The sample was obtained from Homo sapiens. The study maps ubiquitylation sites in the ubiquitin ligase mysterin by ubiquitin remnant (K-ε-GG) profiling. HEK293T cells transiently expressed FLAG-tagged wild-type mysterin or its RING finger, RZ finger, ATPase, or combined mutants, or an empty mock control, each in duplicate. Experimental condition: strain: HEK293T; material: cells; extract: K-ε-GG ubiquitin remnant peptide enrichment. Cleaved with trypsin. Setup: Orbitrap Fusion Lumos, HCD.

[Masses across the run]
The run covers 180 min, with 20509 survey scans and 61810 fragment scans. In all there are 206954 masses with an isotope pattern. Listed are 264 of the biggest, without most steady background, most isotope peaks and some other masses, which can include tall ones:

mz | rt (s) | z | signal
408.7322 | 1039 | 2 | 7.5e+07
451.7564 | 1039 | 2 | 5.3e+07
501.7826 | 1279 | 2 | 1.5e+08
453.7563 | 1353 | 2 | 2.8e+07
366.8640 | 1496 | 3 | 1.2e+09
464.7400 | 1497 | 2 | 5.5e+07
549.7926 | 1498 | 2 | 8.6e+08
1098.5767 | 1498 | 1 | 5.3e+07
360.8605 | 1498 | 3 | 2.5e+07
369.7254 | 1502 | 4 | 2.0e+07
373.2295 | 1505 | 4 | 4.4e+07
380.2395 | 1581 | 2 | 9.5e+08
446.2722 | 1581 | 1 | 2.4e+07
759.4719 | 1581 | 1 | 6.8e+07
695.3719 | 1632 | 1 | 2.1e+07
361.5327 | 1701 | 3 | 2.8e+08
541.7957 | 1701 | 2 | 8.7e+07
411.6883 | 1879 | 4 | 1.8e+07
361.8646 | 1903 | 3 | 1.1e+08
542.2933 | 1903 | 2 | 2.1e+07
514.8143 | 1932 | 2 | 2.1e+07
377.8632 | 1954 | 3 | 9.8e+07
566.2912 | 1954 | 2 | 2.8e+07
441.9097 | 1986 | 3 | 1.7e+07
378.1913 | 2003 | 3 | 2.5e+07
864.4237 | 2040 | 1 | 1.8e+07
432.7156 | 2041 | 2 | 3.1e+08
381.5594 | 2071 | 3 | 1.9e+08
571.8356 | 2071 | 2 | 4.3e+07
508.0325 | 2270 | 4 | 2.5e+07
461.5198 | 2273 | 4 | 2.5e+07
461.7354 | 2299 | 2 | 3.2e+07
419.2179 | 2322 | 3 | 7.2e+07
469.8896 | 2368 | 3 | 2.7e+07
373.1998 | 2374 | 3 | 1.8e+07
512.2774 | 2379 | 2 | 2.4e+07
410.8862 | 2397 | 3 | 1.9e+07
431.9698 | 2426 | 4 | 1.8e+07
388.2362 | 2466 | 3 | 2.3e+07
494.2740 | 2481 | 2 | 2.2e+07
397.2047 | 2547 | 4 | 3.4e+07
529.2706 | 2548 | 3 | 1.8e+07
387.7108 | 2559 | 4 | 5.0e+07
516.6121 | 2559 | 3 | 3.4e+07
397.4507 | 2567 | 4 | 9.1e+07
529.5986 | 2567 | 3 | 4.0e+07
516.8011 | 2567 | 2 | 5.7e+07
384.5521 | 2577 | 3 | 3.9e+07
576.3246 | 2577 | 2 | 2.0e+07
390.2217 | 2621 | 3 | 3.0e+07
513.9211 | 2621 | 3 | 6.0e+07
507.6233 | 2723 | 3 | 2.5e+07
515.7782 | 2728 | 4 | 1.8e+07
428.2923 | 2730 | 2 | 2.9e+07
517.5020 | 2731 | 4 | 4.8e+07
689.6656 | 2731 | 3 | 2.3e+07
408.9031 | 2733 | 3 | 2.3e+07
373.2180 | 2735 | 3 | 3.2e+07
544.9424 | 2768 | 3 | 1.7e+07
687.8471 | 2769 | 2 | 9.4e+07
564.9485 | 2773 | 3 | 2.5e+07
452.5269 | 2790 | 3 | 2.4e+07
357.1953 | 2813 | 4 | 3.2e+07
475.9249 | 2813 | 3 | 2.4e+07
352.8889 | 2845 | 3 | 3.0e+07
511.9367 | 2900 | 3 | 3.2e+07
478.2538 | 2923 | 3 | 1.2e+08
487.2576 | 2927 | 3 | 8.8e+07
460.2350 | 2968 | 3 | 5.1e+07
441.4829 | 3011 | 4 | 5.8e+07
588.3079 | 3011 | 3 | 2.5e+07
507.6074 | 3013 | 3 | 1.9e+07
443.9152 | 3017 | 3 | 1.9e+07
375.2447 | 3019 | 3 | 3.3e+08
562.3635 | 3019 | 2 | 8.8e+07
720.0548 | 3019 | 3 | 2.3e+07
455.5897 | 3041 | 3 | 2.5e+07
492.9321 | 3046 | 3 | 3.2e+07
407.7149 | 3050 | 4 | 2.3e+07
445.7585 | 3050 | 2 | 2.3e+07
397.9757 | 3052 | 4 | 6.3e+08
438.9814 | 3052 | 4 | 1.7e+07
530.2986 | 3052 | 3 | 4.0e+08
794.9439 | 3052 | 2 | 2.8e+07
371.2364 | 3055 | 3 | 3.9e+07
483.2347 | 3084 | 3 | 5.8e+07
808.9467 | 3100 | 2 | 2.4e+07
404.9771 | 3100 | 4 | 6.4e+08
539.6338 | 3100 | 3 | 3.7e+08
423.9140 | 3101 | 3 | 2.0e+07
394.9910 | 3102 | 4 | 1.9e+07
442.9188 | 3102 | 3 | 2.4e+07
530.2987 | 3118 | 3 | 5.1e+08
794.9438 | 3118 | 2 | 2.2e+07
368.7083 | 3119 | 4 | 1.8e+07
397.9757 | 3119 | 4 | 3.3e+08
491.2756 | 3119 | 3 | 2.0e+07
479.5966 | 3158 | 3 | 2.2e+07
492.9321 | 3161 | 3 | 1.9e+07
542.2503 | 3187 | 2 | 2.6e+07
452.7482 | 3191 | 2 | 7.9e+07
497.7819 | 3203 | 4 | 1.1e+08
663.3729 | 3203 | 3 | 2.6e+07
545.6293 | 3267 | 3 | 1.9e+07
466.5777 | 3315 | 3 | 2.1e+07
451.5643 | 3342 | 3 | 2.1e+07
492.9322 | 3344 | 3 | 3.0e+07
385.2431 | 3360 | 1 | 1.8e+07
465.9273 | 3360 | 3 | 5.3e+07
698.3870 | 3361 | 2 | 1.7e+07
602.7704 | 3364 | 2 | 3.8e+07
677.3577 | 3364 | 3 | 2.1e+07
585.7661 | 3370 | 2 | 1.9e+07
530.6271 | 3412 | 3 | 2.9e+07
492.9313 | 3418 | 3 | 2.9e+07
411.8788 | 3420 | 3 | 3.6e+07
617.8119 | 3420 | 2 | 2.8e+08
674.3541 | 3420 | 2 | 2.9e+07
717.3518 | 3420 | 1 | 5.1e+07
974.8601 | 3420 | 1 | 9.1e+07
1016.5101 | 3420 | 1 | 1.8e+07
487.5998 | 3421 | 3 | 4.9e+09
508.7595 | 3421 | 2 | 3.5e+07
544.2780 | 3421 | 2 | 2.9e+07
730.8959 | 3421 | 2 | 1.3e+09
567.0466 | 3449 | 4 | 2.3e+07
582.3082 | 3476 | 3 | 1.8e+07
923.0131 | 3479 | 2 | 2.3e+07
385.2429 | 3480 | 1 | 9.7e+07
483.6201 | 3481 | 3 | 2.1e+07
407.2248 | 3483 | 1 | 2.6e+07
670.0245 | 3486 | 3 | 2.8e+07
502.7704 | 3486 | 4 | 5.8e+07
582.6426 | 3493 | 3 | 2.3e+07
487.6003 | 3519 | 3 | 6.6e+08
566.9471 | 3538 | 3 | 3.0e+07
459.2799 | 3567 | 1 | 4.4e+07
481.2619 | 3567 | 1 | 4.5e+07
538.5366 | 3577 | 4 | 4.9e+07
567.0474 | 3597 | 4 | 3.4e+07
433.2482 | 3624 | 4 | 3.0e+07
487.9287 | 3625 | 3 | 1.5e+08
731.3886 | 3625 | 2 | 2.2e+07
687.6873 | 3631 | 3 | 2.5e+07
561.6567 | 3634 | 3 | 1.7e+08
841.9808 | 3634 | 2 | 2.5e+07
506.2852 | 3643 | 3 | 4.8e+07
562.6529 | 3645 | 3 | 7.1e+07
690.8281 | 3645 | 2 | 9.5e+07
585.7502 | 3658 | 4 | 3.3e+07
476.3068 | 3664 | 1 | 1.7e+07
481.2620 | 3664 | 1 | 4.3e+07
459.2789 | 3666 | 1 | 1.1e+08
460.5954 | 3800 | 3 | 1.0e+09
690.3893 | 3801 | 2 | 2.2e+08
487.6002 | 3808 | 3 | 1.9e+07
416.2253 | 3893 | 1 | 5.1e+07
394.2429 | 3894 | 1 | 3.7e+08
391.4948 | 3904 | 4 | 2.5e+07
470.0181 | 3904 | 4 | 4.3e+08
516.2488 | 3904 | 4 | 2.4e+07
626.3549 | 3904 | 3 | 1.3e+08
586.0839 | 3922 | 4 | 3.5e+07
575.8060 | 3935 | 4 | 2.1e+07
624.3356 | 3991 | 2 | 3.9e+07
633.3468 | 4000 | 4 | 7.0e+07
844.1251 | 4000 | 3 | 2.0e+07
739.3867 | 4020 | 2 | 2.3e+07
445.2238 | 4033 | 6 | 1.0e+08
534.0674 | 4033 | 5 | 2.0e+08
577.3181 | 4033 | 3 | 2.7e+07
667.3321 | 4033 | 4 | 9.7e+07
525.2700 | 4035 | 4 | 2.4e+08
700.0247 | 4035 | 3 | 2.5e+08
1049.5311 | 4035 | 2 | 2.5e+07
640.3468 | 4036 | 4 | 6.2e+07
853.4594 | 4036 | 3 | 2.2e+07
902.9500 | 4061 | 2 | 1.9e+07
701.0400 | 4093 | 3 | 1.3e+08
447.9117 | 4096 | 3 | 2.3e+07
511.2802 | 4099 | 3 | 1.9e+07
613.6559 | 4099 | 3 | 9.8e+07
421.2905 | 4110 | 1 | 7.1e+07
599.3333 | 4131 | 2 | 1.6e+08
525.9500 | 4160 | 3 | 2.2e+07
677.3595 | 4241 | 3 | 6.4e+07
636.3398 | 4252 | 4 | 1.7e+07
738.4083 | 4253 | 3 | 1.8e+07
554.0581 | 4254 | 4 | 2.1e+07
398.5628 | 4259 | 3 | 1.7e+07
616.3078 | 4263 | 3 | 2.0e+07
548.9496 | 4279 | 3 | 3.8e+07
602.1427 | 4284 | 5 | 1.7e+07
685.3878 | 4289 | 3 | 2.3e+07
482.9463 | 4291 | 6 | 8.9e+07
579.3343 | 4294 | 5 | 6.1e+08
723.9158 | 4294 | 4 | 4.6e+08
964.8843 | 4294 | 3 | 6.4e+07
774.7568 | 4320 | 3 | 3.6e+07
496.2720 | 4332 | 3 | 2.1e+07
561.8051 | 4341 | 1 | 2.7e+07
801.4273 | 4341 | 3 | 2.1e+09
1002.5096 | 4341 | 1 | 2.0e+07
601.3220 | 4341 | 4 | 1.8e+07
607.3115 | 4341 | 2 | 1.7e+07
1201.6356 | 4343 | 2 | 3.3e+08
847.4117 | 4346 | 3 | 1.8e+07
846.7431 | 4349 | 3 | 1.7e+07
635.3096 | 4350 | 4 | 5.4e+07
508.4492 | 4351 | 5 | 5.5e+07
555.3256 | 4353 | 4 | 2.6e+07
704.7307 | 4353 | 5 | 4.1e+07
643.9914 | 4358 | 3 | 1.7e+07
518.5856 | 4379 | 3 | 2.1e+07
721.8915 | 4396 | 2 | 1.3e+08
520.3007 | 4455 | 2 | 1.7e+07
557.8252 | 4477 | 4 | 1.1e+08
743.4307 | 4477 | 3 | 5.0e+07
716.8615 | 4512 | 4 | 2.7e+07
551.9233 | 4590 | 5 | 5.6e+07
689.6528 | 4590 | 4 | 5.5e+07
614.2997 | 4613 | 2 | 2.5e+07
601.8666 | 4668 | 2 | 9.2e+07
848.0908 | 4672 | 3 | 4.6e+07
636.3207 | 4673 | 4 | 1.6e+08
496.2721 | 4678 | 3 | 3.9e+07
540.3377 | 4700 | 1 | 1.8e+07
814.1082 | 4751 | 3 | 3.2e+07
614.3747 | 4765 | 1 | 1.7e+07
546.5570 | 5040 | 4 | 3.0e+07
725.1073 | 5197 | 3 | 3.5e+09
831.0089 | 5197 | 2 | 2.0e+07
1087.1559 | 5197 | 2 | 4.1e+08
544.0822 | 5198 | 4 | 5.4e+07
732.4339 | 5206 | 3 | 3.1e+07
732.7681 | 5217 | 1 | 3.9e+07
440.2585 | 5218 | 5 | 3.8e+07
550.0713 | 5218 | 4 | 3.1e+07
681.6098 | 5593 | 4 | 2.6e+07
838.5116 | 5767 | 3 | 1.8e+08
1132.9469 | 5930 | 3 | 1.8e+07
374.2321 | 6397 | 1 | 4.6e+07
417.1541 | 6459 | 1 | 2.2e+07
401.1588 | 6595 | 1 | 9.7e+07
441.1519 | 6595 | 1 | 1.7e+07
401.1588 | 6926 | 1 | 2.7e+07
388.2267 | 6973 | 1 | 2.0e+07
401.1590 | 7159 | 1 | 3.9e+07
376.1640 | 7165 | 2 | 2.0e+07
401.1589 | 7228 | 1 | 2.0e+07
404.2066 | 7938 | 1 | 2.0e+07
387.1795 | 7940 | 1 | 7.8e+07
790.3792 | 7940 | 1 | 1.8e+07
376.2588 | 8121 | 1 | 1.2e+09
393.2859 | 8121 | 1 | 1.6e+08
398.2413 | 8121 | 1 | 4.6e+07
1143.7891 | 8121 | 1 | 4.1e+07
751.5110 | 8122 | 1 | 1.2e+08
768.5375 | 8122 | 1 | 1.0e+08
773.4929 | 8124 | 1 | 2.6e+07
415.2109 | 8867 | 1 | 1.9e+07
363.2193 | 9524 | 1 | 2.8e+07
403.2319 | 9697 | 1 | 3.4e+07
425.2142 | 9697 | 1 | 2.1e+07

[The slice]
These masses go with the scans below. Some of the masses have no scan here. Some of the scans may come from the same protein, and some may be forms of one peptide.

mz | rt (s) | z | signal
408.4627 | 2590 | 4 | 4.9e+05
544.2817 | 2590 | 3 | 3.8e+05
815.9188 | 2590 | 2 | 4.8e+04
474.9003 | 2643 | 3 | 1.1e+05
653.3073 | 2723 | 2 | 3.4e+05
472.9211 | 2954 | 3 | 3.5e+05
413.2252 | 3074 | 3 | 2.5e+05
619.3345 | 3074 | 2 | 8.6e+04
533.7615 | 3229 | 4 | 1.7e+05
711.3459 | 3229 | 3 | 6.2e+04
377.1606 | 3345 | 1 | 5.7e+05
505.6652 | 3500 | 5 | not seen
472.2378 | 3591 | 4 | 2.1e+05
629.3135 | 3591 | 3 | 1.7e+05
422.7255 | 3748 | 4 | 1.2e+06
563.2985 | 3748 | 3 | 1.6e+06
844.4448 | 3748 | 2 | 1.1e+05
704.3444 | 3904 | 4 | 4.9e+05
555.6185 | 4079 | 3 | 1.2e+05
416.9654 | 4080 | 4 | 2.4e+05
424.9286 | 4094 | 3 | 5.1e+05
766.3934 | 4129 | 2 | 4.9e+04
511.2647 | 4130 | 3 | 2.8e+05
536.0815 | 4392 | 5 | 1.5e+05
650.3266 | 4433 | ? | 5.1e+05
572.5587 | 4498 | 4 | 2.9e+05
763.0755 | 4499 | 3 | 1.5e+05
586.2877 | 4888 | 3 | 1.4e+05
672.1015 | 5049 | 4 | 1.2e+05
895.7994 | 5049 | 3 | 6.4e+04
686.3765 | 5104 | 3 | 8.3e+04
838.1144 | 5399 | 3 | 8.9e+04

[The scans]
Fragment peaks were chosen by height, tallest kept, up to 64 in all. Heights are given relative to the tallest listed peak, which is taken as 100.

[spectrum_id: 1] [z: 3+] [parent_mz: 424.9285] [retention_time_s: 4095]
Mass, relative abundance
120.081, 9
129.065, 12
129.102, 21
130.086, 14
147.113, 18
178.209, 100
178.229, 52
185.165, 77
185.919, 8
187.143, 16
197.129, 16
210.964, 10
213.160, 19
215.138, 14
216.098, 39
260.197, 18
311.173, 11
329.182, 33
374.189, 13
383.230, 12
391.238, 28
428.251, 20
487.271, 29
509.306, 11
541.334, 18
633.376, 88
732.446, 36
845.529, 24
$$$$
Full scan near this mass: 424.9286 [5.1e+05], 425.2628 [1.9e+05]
Assignments: 147.11: y1; 260.20: y2; 391.24: y3; 633.38: y4; 732.45: y5; 845.53: y6; 213.16: b2; 428.25: b4; 541.33: b5; 129.10: y1-H2O; 130.09: y1-NH3; 185.17: a2; 187.14: internal-IT-CO; 197.13: internal-IT-H2O; 215.14: internal-IT; 216.10: internal-TN; 311.17: internal-ITN-H2O; 329.18: internal-ITN; 374.19: internal-K[GG]M; 487.27: internal-K[GG]ML
Suggested sequence: VITNLVK[GG]MLK
Estimated probability: 99%
Not ruled out: none in contention

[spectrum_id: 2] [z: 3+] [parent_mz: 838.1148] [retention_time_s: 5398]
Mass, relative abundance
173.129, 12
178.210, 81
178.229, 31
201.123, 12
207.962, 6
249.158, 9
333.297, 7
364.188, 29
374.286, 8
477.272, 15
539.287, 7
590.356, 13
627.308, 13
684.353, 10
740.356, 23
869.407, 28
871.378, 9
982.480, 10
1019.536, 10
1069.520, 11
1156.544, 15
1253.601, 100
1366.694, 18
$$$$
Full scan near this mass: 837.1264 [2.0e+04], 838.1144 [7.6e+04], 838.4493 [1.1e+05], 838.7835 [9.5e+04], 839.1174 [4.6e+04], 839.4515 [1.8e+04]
Assignments: 740.36: y6; 869.41: y7; 982.48: y8; 1069.52: y9; 1156.54: y10; 1253.60: y11; 627.31: y11++; 1366.69: y12; 201.12: b2; 364.19: b3; 477.27: b4; 590.36: b5; 173.13: a2
Suggested sequence: SLYLLINSK[GG]LPSSIEYSDLSR
Estimated probability: 99%
Not ruled out: none in contention

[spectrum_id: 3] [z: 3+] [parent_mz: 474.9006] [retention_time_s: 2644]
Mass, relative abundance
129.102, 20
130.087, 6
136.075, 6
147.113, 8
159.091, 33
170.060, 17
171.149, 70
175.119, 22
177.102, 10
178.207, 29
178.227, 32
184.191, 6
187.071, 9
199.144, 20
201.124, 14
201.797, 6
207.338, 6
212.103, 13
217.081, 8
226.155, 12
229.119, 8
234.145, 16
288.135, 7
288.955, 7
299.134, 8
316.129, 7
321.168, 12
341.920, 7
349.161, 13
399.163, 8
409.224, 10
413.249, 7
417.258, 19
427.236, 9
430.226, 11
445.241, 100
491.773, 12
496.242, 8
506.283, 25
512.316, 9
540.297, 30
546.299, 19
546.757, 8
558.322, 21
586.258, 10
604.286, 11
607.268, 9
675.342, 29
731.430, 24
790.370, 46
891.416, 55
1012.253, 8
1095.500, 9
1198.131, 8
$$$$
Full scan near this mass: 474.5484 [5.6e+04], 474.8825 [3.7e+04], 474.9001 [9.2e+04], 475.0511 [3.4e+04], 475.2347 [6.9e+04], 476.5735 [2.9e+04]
Assignments: 175.12: y1; 417.26: y2; 546.30: y3; 675.34: y4; 790.37: y5; 891.42: y6; 1095.50: y8; 199.14: b2; 171.15: a2
Suggested sequence: VVEGFTDEEK[GG]R
Estimated probability: 99%
Not ruled out: none in contention

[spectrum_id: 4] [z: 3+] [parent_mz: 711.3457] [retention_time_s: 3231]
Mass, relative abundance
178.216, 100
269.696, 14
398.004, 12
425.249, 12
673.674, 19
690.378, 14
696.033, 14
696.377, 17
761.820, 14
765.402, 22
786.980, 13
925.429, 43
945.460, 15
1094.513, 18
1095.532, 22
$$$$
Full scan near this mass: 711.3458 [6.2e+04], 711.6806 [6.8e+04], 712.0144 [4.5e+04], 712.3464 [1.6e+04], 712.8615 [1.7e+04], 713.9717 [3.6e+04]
Assignments: 765.40: y6; 925.43: y7; 1095.53: y9; 945.46: y16++; 1094.51: b11
Suggested sequence: GGQGPRPNIC[Carbamidomethyl]GIC[Carbamidomethyl]GK[GG]SFGR
Estimated probability: 90%
Not ruled out: none in contention

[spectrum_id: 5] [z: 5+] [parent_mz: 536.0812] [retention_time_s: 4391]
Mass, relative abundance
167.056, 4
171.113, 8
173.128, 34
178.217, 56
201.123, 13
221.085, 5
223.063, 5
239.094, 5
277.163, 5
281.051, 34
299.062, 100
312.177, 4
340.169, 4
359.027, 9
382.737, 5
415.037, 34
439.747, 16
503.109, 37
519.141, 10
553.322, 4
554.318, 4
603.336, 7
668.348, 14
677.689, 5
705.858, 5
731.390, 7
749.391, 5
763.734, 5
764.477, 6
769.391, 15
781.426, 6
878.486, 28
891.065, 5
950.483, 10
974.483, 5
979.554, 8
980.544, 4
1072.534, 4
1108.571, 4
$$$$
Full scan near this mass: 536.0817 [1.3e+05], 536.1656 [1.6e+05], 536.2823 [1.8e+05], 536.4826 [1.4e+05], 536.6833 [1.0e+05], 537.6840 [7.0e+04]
Assignments: 312.18: y2; 553.32: y4; 277.16: y4++; 668.35: y5; 781.43: y6; 878.49: y7; 439.75: y7++; 1108.57: y9; 749.39: y11++; 950.48: y15++; 769.39: y18+++; 171.11: b2
Suggested sequence: AVTVYDKPASFFK[GG]ETPLDLQHR
Estimated probability: 85%
Not ruled out: none in contention

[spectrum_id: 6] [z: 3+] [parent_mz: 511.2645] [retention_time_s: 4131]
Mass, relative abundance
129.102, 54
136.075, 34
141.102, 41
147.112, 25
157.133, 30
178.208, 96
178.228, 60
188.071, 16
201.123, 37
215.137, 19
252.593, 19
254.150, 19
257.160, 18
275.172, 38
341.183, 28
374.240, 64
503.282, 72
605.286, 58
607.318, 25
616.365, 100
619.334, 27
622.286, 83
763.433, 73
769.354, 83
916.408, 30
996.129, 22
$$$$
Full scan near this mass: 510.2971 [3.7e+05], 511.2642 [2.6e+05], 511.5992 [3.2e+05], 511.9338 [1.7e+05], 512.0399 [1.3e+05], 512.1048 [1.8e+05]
Assignments: 147.11: y1; 275.17: y2; 374.24: y3; 503.28: y4; 616.37: y5; 763.43: y6; 622.29: b4; 769.35: b5; 916.41: b6; 129.10: y1-H2O; 257.16: y2-H2O; 136.08: imm. Y
Suggested sequence: K[GG]TDYFFLEVQK
Estimated probability: 99%
Not ruled out: none in contention

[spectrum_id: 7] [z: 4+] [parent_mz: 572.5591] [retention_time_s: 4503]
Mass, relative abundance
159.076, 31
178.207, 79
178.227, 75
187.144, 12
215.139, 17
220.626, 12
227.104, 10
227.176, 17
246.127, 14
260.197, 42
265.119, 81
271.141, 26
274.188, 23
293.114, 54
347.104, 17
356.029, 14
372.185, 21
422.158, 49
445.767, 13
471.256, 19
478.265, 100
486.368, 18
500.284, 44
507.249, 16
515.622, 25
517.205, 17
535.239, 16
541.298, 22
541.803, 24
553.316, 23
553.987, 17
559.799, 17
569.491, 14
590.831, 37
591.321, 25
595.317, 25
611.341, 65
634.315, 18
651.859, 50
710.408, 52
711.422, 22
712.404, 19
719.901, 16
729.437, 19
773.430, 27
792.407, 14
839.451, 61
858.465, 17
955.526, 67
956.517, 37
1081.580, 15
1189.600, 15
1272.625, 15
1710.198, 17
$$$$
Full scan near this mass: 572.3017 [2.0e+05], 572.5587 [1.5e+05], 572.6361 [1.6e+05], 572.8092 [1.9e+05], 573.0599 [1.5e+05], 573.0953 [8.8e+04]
Assignments: 274.19: y2; 500.28: y4; 729.44: y6; 858.47: y7; 955.53: y8; 478.27: y8++; 559.80: y9++; 595.32: y10++; 651.86: y11++; 515.62: y12+++; 553.32: y13+++; 347.10: b3; 517.21: b5; 711.42: y6-H2O; 712.40: y6-NH3; 1081.58: b9-NH3; 541.30: b9-NH3++; 159.08: a2; 541.80: b9-NH3++ iso1
Suggested sequence: DAC[Carbamidomethyl]LGIIK[GG]LAYPETKPEVR
Estimated probability: 99%
Not ruled out: none in contention

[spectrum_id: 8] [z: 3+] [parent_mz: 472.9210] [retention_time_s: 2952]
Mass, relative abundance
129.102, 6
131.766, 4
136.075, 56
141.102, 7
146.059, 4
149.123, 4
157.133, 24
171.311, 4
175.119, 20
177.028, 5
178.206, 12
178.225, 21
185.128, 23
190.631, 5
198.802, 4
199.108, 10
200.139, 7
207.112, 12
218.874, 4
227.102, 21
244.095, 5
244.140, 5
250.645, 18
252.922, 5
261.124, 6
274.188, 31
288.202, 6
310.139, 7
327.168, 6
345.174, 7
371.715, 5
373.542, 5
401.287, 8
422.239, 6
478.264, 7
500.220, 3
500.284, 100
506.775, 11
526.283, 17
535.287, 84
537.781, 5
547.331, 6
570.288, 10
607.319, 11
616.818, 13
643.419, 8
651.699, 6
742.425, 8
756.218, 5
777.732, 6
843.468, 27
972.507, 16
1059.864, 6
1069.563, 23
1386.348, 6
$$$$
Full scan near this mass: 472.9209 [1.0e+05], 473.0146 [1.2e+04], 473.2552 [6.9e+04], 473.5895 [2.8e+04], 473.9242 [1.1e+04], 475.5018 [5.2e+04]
Assignments: 175.12: y1; 274.19: y2; 500.28: y4; 250.65: y4++; 742.43: y5; 371.72: y5++; 843.47: y6; 422.24: y6++; 972.51: y7; 1069.56: y8; 535.29: y8++; 616.82: y9++; 185.13: b2; 526.28: y8-H2O++; 157.13: a2; 199.11: internal-PE-CO; 227.10: internal-PE; 261.12: internal-YP; 570.29: internal-PETK[GG]; 136.08: imm. Y
Suggested sequence: LAYPETK[GG]PEVR
Estimated probability: 99%
Not ruled out: none in contention

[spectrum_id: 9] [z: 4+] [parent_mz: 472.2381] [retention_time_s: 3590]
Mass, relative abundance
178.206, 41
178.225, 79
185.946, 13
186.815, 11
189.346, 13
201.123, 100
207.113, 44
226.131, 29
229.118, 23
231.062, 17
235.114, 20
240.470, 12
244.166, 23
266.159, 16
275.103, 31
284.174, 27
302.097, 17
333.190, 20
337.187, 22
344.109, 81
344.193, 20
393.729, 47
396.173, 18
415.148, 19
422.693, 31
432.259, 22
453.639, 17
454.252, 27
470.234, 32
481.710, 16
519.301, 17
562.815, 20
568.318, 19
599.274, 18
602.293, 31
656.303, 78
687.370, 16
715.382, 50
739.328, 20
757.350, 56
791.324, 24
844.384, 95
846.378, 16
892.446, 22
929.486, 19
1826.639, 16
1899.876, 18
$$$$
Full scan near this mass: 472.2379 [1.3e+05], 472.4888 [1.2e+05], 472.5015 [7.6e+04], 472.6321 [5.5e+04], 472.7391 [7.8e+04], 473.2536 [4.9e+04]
Assignments: 284.17: y2; 470.23: y4; 599.27: y5; 656.30: y6; 757.35: y7; 844.38: y8; 422.69: y8++; 568.32: b4; 715.38: b5; 929.49: b7; 739.33: y7-H2O; 602.29: internal-PK[GG]DF
Suggested sequence: LPK[GG]DFVDLSTGEDAHK
Estimated probability: 99%
Not ruled out: none in contention

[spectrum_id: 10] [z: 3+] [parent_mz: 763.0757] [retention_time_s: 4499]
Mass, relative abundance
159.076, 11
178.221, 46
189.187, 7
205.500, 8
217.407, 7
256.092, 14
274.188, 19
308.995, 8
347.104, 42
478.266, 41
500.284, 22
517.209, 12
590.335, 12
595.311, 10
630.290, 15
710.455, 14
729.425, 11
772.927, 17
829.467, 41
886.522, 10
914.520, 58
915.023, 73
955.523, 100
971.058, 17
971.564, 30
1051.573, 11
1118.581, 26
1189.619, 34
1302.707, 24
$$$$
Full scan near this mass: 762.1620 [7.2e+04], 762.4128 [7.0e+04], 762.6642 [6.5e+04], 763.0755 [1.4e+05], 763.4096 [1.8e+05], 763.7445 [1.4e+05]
The same neutral mass as scan 7, at another charge and at about the same time. The peaks in common include that scan's b3, b5, y2, y4, y6, y8, y8++ and y10++.
Assignments: 274.19: y2; 500.28: y4; 729.43: y6; 955.52: y8; 478.27: y8++; 1118.58: y9; 1189.62: y10; 595.31: y10++; 1302.71: y11; 772.93: y12++; 829.47: y13++; 914.52: y15++; 971.06: y16++; 347.10: b3; 517.21: b5; 630.29: b6; 159.08: a2; 915.02: y15++ iso1; 971.56: y16++ iso1
Suggested sequence: DAC[Carbamidomethyl]LGIIK[GG]LAYPETKPEVR
Estimated probability: 99%
Not ruled out: none in contention

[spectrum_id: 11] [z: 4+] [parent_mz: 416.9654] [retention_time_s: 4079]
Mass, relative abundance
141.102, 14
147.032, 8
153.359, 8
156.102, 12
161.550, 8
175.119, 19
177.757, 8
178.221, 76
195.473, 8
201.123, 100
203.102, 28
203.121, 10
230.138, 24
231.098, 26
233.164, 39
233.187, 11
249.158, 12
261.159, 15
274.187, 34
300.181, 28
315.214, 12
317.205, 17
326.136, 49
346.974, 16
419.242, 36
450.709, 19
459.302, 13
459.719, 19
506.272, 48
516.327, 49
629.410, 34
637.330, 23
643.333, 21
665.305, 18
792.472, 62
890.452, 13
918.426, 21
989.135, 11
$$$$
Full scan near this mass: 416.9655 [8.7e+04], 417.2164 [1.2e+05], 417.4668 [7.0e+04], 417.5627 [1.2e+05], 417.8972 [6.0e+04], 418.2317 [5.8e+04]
Assignments: 175.12: y1; 419.24: y3; 506.27: y4; 643.33: y5; 918.43: y8; 459.72: y8++; 637.33: y10++; 261.16: b2; 450.71: y8-H2O++; 233.16: a2
Suggested sequence: LFMK[GG]LGSMHSPFR
Estimated probability: 99%
Not ruled out: none in contention

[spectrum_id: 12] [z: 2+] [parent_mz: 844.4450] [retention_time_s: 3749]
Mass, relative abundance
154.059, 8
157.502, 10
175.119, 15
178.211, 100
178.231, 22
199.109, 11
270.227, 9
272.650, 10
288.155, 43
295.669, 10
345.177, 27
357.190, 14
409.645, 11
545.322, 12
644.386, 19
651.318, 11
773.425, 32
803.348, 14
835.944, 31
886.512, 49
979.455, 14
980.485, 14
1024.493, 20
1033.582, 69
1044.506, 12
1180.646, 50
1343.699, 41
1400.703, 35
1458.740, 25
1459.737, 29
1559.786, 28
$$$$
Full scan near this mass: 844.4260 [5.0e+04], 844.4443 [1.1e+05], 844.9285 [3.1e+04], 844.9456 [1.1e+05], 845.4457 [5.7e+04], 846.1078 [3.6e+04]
Assignments: 175.12: y1; 545.32: y3; 644.39: y4; 773.43: y5; 886.51: y6; 1033.58: y7; 1180.65: y8; 1343.70: y9; 1458.74: y10; 1559.79: y11; 345.18: b3; 1044.51: b8; 1459.74: y10 iso1
Suggested sequence: KTDYFFLEVQK[GG]R
Estimated probability: 99%
Not ruled out: none in contention

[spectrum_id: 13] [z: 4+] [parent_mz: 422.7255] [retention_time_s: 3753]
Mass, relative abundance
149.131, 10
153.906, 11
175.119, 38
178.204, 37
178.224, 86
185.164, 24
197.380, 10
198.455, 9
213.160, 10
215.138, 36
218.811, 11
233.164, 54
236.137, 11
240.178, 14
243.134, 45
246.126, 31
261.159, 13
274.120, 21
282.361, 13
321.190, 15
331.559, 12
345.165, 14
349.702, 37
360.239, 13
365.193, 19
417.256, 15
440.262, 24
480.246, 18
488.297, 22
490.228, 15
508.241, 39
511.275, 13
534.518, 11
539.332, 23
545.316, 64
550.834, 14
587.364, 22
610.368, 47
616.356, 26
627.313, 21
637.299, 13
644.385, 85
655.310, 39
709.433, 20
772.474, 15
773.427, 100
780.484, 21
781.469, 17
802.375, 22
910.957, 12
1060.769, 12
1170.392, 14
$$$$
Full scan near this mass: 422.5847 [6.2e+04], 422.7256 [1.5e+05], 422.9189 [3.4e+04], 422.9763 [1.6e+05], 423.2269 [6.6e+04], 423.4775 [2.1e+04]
Same neutral mass as scan 12, at another charge and at about the same time. Recurring here: scan 12's y1, y3, y4 and y5.
Assignments: 175.12: y1; 417.26: y2; 545.32: y3; 644.39: y4; 773.43: y5; 508.24: b4; 655.31: b5; 802.38: b6; 490.23: b4-H2O; 637.30: b5-H2O; 627.31: b10-H2O++; 480.25: a4
Suggested sequence: KTDYFFLEVQK[GG]R
Estimated probability: 99%
Not ruled out: none in contention
Likely also present: VLC[Carbamidomethyl]LAVAVGHVK, charge 3, m/z 422.58; its peaks: 213.16: b2; 440.26: y4; 539.33: y5; 610.37: y6; 709.43: y7

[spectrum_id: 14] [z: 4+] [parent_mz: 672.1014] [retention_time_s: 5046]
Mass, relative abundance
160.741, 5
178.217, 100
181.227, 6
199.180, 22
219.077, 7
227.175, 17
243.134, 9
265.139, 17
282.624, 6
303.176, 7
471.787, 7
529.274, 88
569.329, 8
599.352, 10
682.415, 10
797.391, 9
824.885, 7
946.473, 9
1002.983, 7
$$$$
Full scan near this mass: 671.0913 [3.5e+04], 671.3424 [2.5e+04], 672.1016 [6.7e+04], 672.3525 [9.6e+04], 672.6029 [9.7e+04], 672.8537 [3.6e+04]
Assignments: 303.18: y3; 529.27: y5; 265.14: y5++; 824.89: y14++; 227.18: b2; 682.42: b6; 599.35: b14+++; 199.18: a2; 243.13: internal-LE
Suggested sequence: ILLENVLK[GG]PLHFTYNSC[Carbamidomethyl]PEGAR
Estimated probability: 90%
Not ruled out: none in contention

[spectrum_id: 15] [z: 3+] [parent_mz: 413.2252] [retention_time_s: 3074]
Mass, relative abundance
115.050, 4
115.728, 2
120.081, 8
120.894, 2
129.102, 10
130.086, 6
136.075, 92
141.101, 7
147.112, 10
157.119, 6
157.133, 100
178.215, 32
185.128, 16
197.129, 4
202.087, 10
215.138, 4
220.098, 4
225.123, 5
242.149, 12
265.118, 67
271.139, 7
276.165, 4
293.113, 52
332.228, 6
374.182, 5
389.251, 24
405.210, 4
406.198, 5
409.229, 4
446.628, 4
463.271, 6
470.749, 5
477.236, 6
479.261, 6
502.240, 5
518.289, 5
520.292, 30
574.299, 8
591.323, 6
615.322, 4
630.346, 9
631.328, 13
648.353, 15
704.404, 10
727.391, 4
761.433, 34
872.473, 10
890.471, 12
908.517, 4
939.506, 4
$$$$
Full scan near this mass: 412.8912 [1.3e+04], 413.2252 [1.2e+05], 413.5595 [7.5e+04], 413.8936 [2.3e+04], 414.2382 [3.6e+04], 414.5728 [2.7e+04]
Assignments: 147.11: y1; 389.25: y2; 520.29: y3; 648.35: y4; 761.43: y5; 890.47: y6; 185.13: b2; 477.24: b4; 129.10: y1-H2O; 130.09: y1-NH3; 631.33: y4-NH3; 872.47: y6-H2O; 157.13: a2; 242.15: internal-LQ; 265.12: internal-YE-CO; 293.11: internal-YE; 406.20: internal-IYE; 136.08: imm. Y
Suggested sequence: AIYELQMK[GG]K
Estimated probability: 99%
Not ruled out: none in contention

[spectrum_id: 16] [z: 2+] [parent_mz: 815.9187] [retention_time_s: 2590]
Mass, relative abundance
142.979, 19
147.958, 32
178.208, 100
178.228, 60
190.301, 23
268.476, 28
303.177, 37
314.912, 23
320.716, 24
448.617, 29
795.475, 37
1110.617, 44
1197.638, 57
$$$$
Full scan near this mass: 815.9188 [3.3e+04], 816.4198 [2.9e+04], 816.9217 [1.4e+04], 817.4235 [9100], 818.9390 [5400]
Assignments: 303.18: y2; 1110.62: y8; 1197.64: y9
Suggested sequence: AFSQSSDLIK[GG]HQR
Estimated probability: 90%
Not ruled out: none in contention

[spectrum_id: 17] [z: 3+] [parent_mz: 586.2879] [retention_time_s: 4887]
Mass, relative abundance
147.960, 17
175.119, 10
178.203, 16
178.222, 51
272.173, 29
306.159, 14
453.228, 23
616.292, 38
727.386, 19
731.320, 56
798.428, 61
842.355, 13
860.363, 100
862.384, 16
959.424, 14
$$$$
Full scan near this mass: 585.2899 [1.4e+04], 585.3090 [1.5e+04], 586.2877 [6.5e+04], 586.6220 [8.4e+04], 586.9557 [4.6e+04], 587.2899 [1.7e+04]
Assignments: 175.12: y1; 306.16: y2; 453.23: y3; 616.29: y4; 731.32: y5; 860.36: y6; 959.42: y7; 727.39: b6; 798.43: b7; 842.36: y6-H2O
Suggested sequence: AK[GG]WLGGAVEDYFMR
Estimated probability: 99%
Not ruled out: none in contention

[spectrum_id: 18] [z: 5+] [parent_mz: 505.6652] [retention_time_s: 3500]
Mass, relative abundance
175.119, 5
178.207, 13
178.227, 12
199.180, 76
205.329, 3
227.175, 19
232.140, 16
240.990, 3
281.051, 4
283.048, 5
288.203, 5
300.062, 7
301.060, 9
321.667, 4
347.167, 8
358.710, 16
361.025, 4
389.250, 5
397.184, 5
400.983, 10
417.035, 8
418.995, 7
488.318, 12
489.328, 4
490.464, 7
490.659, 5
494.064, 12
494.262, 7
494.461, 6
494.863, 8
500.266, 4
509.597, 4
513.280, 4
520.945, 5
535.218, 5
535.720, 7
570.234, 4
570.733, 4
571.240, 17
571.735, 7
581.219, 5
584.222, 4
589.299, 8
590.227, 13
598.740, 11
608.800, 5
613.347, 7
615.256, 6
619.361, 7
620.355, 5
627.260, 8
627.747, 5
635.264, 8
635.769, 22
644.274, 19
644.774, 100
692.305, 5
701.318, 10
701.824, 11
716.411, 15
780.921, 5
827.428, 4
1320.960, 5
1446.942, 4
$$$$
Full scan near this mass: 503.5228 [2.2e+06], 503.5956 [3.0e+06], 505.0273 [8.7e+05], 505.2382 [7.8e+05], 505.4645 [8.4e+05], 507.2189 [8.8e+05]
Assignments: 175.12: y1; 288.20: y2; 389.25: y3; 488.32: y4; 619.36: y5; 716.41: y6; 358.71: y6++; 513.28: y9++; 613.35: y11++; 780.92: y14++; 520.95: y14+++
Suggested sequence: K[GG]YSYGHLPTHSITAHPMVTIR selected as M+1
Estimated probability: 90%
Not ruled out: none in contention

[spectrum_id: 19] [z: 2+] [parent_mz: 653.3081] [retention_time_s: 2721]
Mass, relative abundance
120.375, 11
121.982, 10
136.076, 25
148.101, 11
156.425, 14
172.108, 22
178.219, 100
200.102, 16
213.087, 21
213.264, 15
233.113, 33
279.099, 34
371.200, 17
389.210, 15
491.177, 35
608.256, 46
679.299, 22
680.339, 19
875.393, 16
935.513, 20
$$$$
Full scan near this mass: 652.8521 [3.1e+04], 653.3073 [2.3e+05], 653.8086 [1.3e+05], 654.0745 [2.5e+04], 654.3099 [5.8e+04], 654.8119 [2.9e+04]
Assignments: 233.11: y2; 608.26: y5; 679.30: y6; 200.10: b2; 680.34: b6-H2O; 389.21: b7-H2O++; 172.11: a2; 491.18: internal-PDYD; 136.08: imm. Y
Suggested sequence: QAQGK[GG]APDYDV
Estimated probability: 90%
Not ruled out: none in contention

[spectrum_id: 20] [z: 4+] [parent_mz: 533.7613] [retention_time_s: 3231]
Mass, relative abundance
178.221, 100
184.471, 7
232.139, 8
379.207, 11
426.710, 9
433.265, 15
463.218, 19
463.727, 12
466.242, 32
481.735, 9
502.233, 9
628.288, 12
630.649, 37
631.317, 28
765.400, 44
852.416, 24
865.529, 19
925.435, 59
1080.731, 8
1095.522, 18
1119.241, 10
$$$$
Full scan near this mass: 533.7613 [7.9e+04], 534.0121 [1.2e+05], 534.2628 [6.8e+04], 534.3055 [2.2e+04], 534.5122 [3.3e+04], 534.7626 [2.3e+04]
The same neutral mass as scan 4, at another charge and at about the same time. The peaks in common include that scan's y6, y7 and y9.
Assignments: 232.14: y2; 379.21: y3; 466.24: y4; 765.40: y6; 925.44: y7; 463.22: y7++; 1095.52: y9; 628.29: y10++; 630.65: y16+++
Suggested sequence: GGQGPRPNIC[Carbamidomethyl]GIC[Carbamidomethyl]GK[GG]SFGR
Estimated probability: 90%
Not ruled out: none in contention

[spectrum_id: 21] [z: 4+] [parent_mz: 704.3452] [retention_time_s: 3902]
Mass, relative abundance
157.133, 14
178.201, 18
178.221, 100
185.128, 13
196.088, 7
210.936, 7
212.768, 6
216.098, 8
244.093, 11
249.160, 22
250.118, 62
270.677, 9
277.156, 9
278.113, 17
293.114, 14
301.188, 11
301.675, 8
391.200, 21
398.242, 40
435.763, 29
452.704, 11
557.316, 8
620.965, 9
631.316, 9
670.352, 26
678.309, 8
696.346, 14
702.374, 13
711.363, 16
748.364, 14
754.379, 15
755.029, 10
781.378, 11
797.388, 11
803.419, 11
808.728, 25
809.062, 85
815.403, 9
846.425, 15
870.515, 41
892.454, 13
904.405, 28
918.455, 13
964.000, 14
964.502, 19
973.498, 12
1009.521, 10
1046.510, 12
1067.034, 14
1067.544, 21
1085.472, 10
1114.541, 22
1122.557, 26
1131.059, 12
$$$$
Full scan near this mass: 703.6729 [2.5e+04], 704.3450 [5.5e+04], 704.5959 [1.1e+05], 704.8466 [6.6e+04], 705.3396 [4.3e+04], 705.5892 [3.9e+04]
Assignments: 870.52: y6; 435.76: y6++; 670.35: y10++; 973.50: y15++; 711.36: y17+++; 1131.06: y18++; 754.38: y18+++; 808.73: y19+++; 846.43: y20+++; 278.11: b2; 391.20: b3; 964.50: y15-H2O++; 1122.56: y18-NH3++; 250.12: a2
Suggested sequence: NYIYEDAYDKLSPENEPDLKK[GG]R
Estimated probability: 50%
Not ruled out: NYIYEDAYDKLSPENEPDLK[GG]KR 40%
These differ only in where the modification sits.

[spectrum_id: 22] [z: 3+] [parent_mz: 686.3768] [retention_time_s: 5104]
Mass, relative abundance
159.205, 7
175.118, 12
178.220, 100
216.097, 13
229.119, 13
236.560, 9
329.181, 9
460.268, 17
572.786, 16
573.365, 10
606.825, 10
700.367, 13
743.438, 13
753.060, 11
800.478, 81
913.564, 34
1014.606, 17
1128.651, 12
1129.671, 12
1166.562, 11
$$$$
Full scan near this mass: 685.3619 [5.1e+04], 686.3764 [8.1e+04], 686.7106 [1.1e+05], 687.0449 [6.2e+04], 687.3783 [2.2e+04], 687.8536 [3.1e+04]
Assignments: 175.12: y1; 460.27: y3; 800.48: y6; 913.56: y7; 1014.61: y8; 1128.65: y9; 229.12: b2; 700.37: b5; 572.79: b9++; 216.10: internal-TN; 329.18: internal-NTL
Suggested sequence: LDTK[GG]QQTNTLLNLVWR
Estimated probability: 99%
Not ruled out: none in contention

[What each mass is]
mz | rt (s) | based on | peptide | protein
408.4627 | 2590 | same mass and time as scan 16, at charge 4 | AFSQSSDLIK[GG]HQR | ZNF768
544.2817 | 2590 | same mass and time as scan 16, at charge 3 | AFSQSSDLIK[GG]HQR | ZNF768
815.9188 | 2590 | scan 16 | AFSQSSDLIK[GG]HQR | ZNF768
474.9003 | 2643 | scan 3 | VVEGFTDEEK[GG]R | UBE3C
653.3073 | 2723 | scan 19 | QAQGK[GG]APDYDV | SEC22A
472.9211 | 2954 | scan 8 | LAYPETK[GG]PEVR | UBE3C
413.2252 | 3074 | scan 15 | AIYELQMK[GG]K | ZZEF1
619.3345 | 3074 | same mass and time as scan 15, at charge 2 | AIYELQMK[GG]K | ZZEF1
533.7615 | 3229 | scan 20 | GGQGPRPNIC[Carbamidomethyl]GIC[Carbamidomethyl]GK[GG]SFGR | ZNF768
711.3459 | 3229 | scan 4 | GGQGPRPNIC[Carbamidomethyl]GIC[Carbamidomethyl]GK[GG]SFGR | ZNF768
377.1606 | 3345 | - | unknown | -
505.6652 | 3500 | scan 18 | K[GG]YSYGHLPTHSITAHPMVTIR selected as M+1 | ZZEF1
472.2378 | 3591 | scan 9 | LPK[GG]DFVDLSTGEDAHK | CDC123
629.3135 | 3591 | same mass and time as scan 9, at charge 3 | LPK[GG]DFVDLSTGEDAHK | CDC123
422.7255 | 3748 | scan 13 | KTDYFFLEVQK[GG]R | ZZEF1
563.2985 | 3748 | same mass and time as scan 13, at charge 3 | KTDYFFLEVQK[GG]R | ZZEF1
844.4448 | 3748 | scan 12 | KTDYFFLEVQK[GG]R | ZZEF1
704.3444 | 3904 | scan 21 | NYIYEDAYDKLSPENEPDLKK[GG]R (site uncertain) | UBE3C
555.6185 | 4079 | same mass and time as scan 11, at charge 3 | LFMK[GG]LGSMHSPFR | ALG1
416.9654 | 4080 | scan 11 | LFMK[GG]LGSMHSPFR | ALG1
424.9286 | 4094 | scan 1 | VITNLVK[GG]MLK | UBE3C
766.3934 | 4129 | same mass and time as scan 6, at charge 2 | K[GG]TDYFFLEVQK | ZZEF1
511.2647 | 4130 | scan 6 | K[GG]TDYFFLEVQK | ZZEF1
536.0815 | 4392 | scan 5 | AVTVYDKPASFFK[GG]ETPLDLQHR | ALG1
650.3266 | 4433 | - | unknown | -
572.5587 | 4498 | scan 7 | DAC[Carbamidomethyl]LGIIK[GG]LAYPETKPEVR | UBE3C
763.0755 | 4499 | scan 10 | DAC[Carbamidomethyl]LGIIK[GG]LAYPETKPEVR | UBE3C
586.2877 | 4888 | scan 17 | AK[GG]WLGGAVEDYFMR | TSR2
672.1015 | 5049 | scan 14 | ILLENVLK[GG]PLHFTYNSC[Carbamidomethyl]PEGAR | UBE3C
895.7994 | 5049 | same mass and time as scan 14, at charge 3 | ILLENVLK[GG]PLHFTYNSC[Carbamidomethyl]PEGAR | UBE3C
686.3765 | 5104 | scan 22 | LDTK[GG]QQTNTLLNLVWR | UBE3C
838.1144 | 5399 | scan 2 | SLYLLINSK[GG]LPSSIEYSDLSR | UBE3C

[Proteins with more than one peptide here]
- Scans 1, 2, 3, 7, 8, 10, 14, 21 and 22: 8 peptides of Ubiquitin-protein ligase E3C (UBE3C, Q15386). These scans cover residues 210-230, 236-257, 399-414, 551-569, 604-613, 730-751 and 999-1009 of its 1083 residues.
- Scans 4, 16 and 20: 2 peptides of Zinc finger protein 768 (ZNF768, Q9H5H4). These scans cover residues 254-272 and 297-309 of its 540 residues.
- Scans 5 and 11: 2 peptides of Chitobiosyldiphosphodolichol beta-mannosyltransferase (ALG1, Q9BT22). These scans cover residues 211-245 of its 464 residues.
- Scans 6, 12, 13, 15 and 18: 4 peptides of Zinc finger ZZ-type and EF-hand domain-containing protein 1 (ZZEF1, O43149). These scans cover residues 1863-1883 and 2483-2502 of its 2961 residues.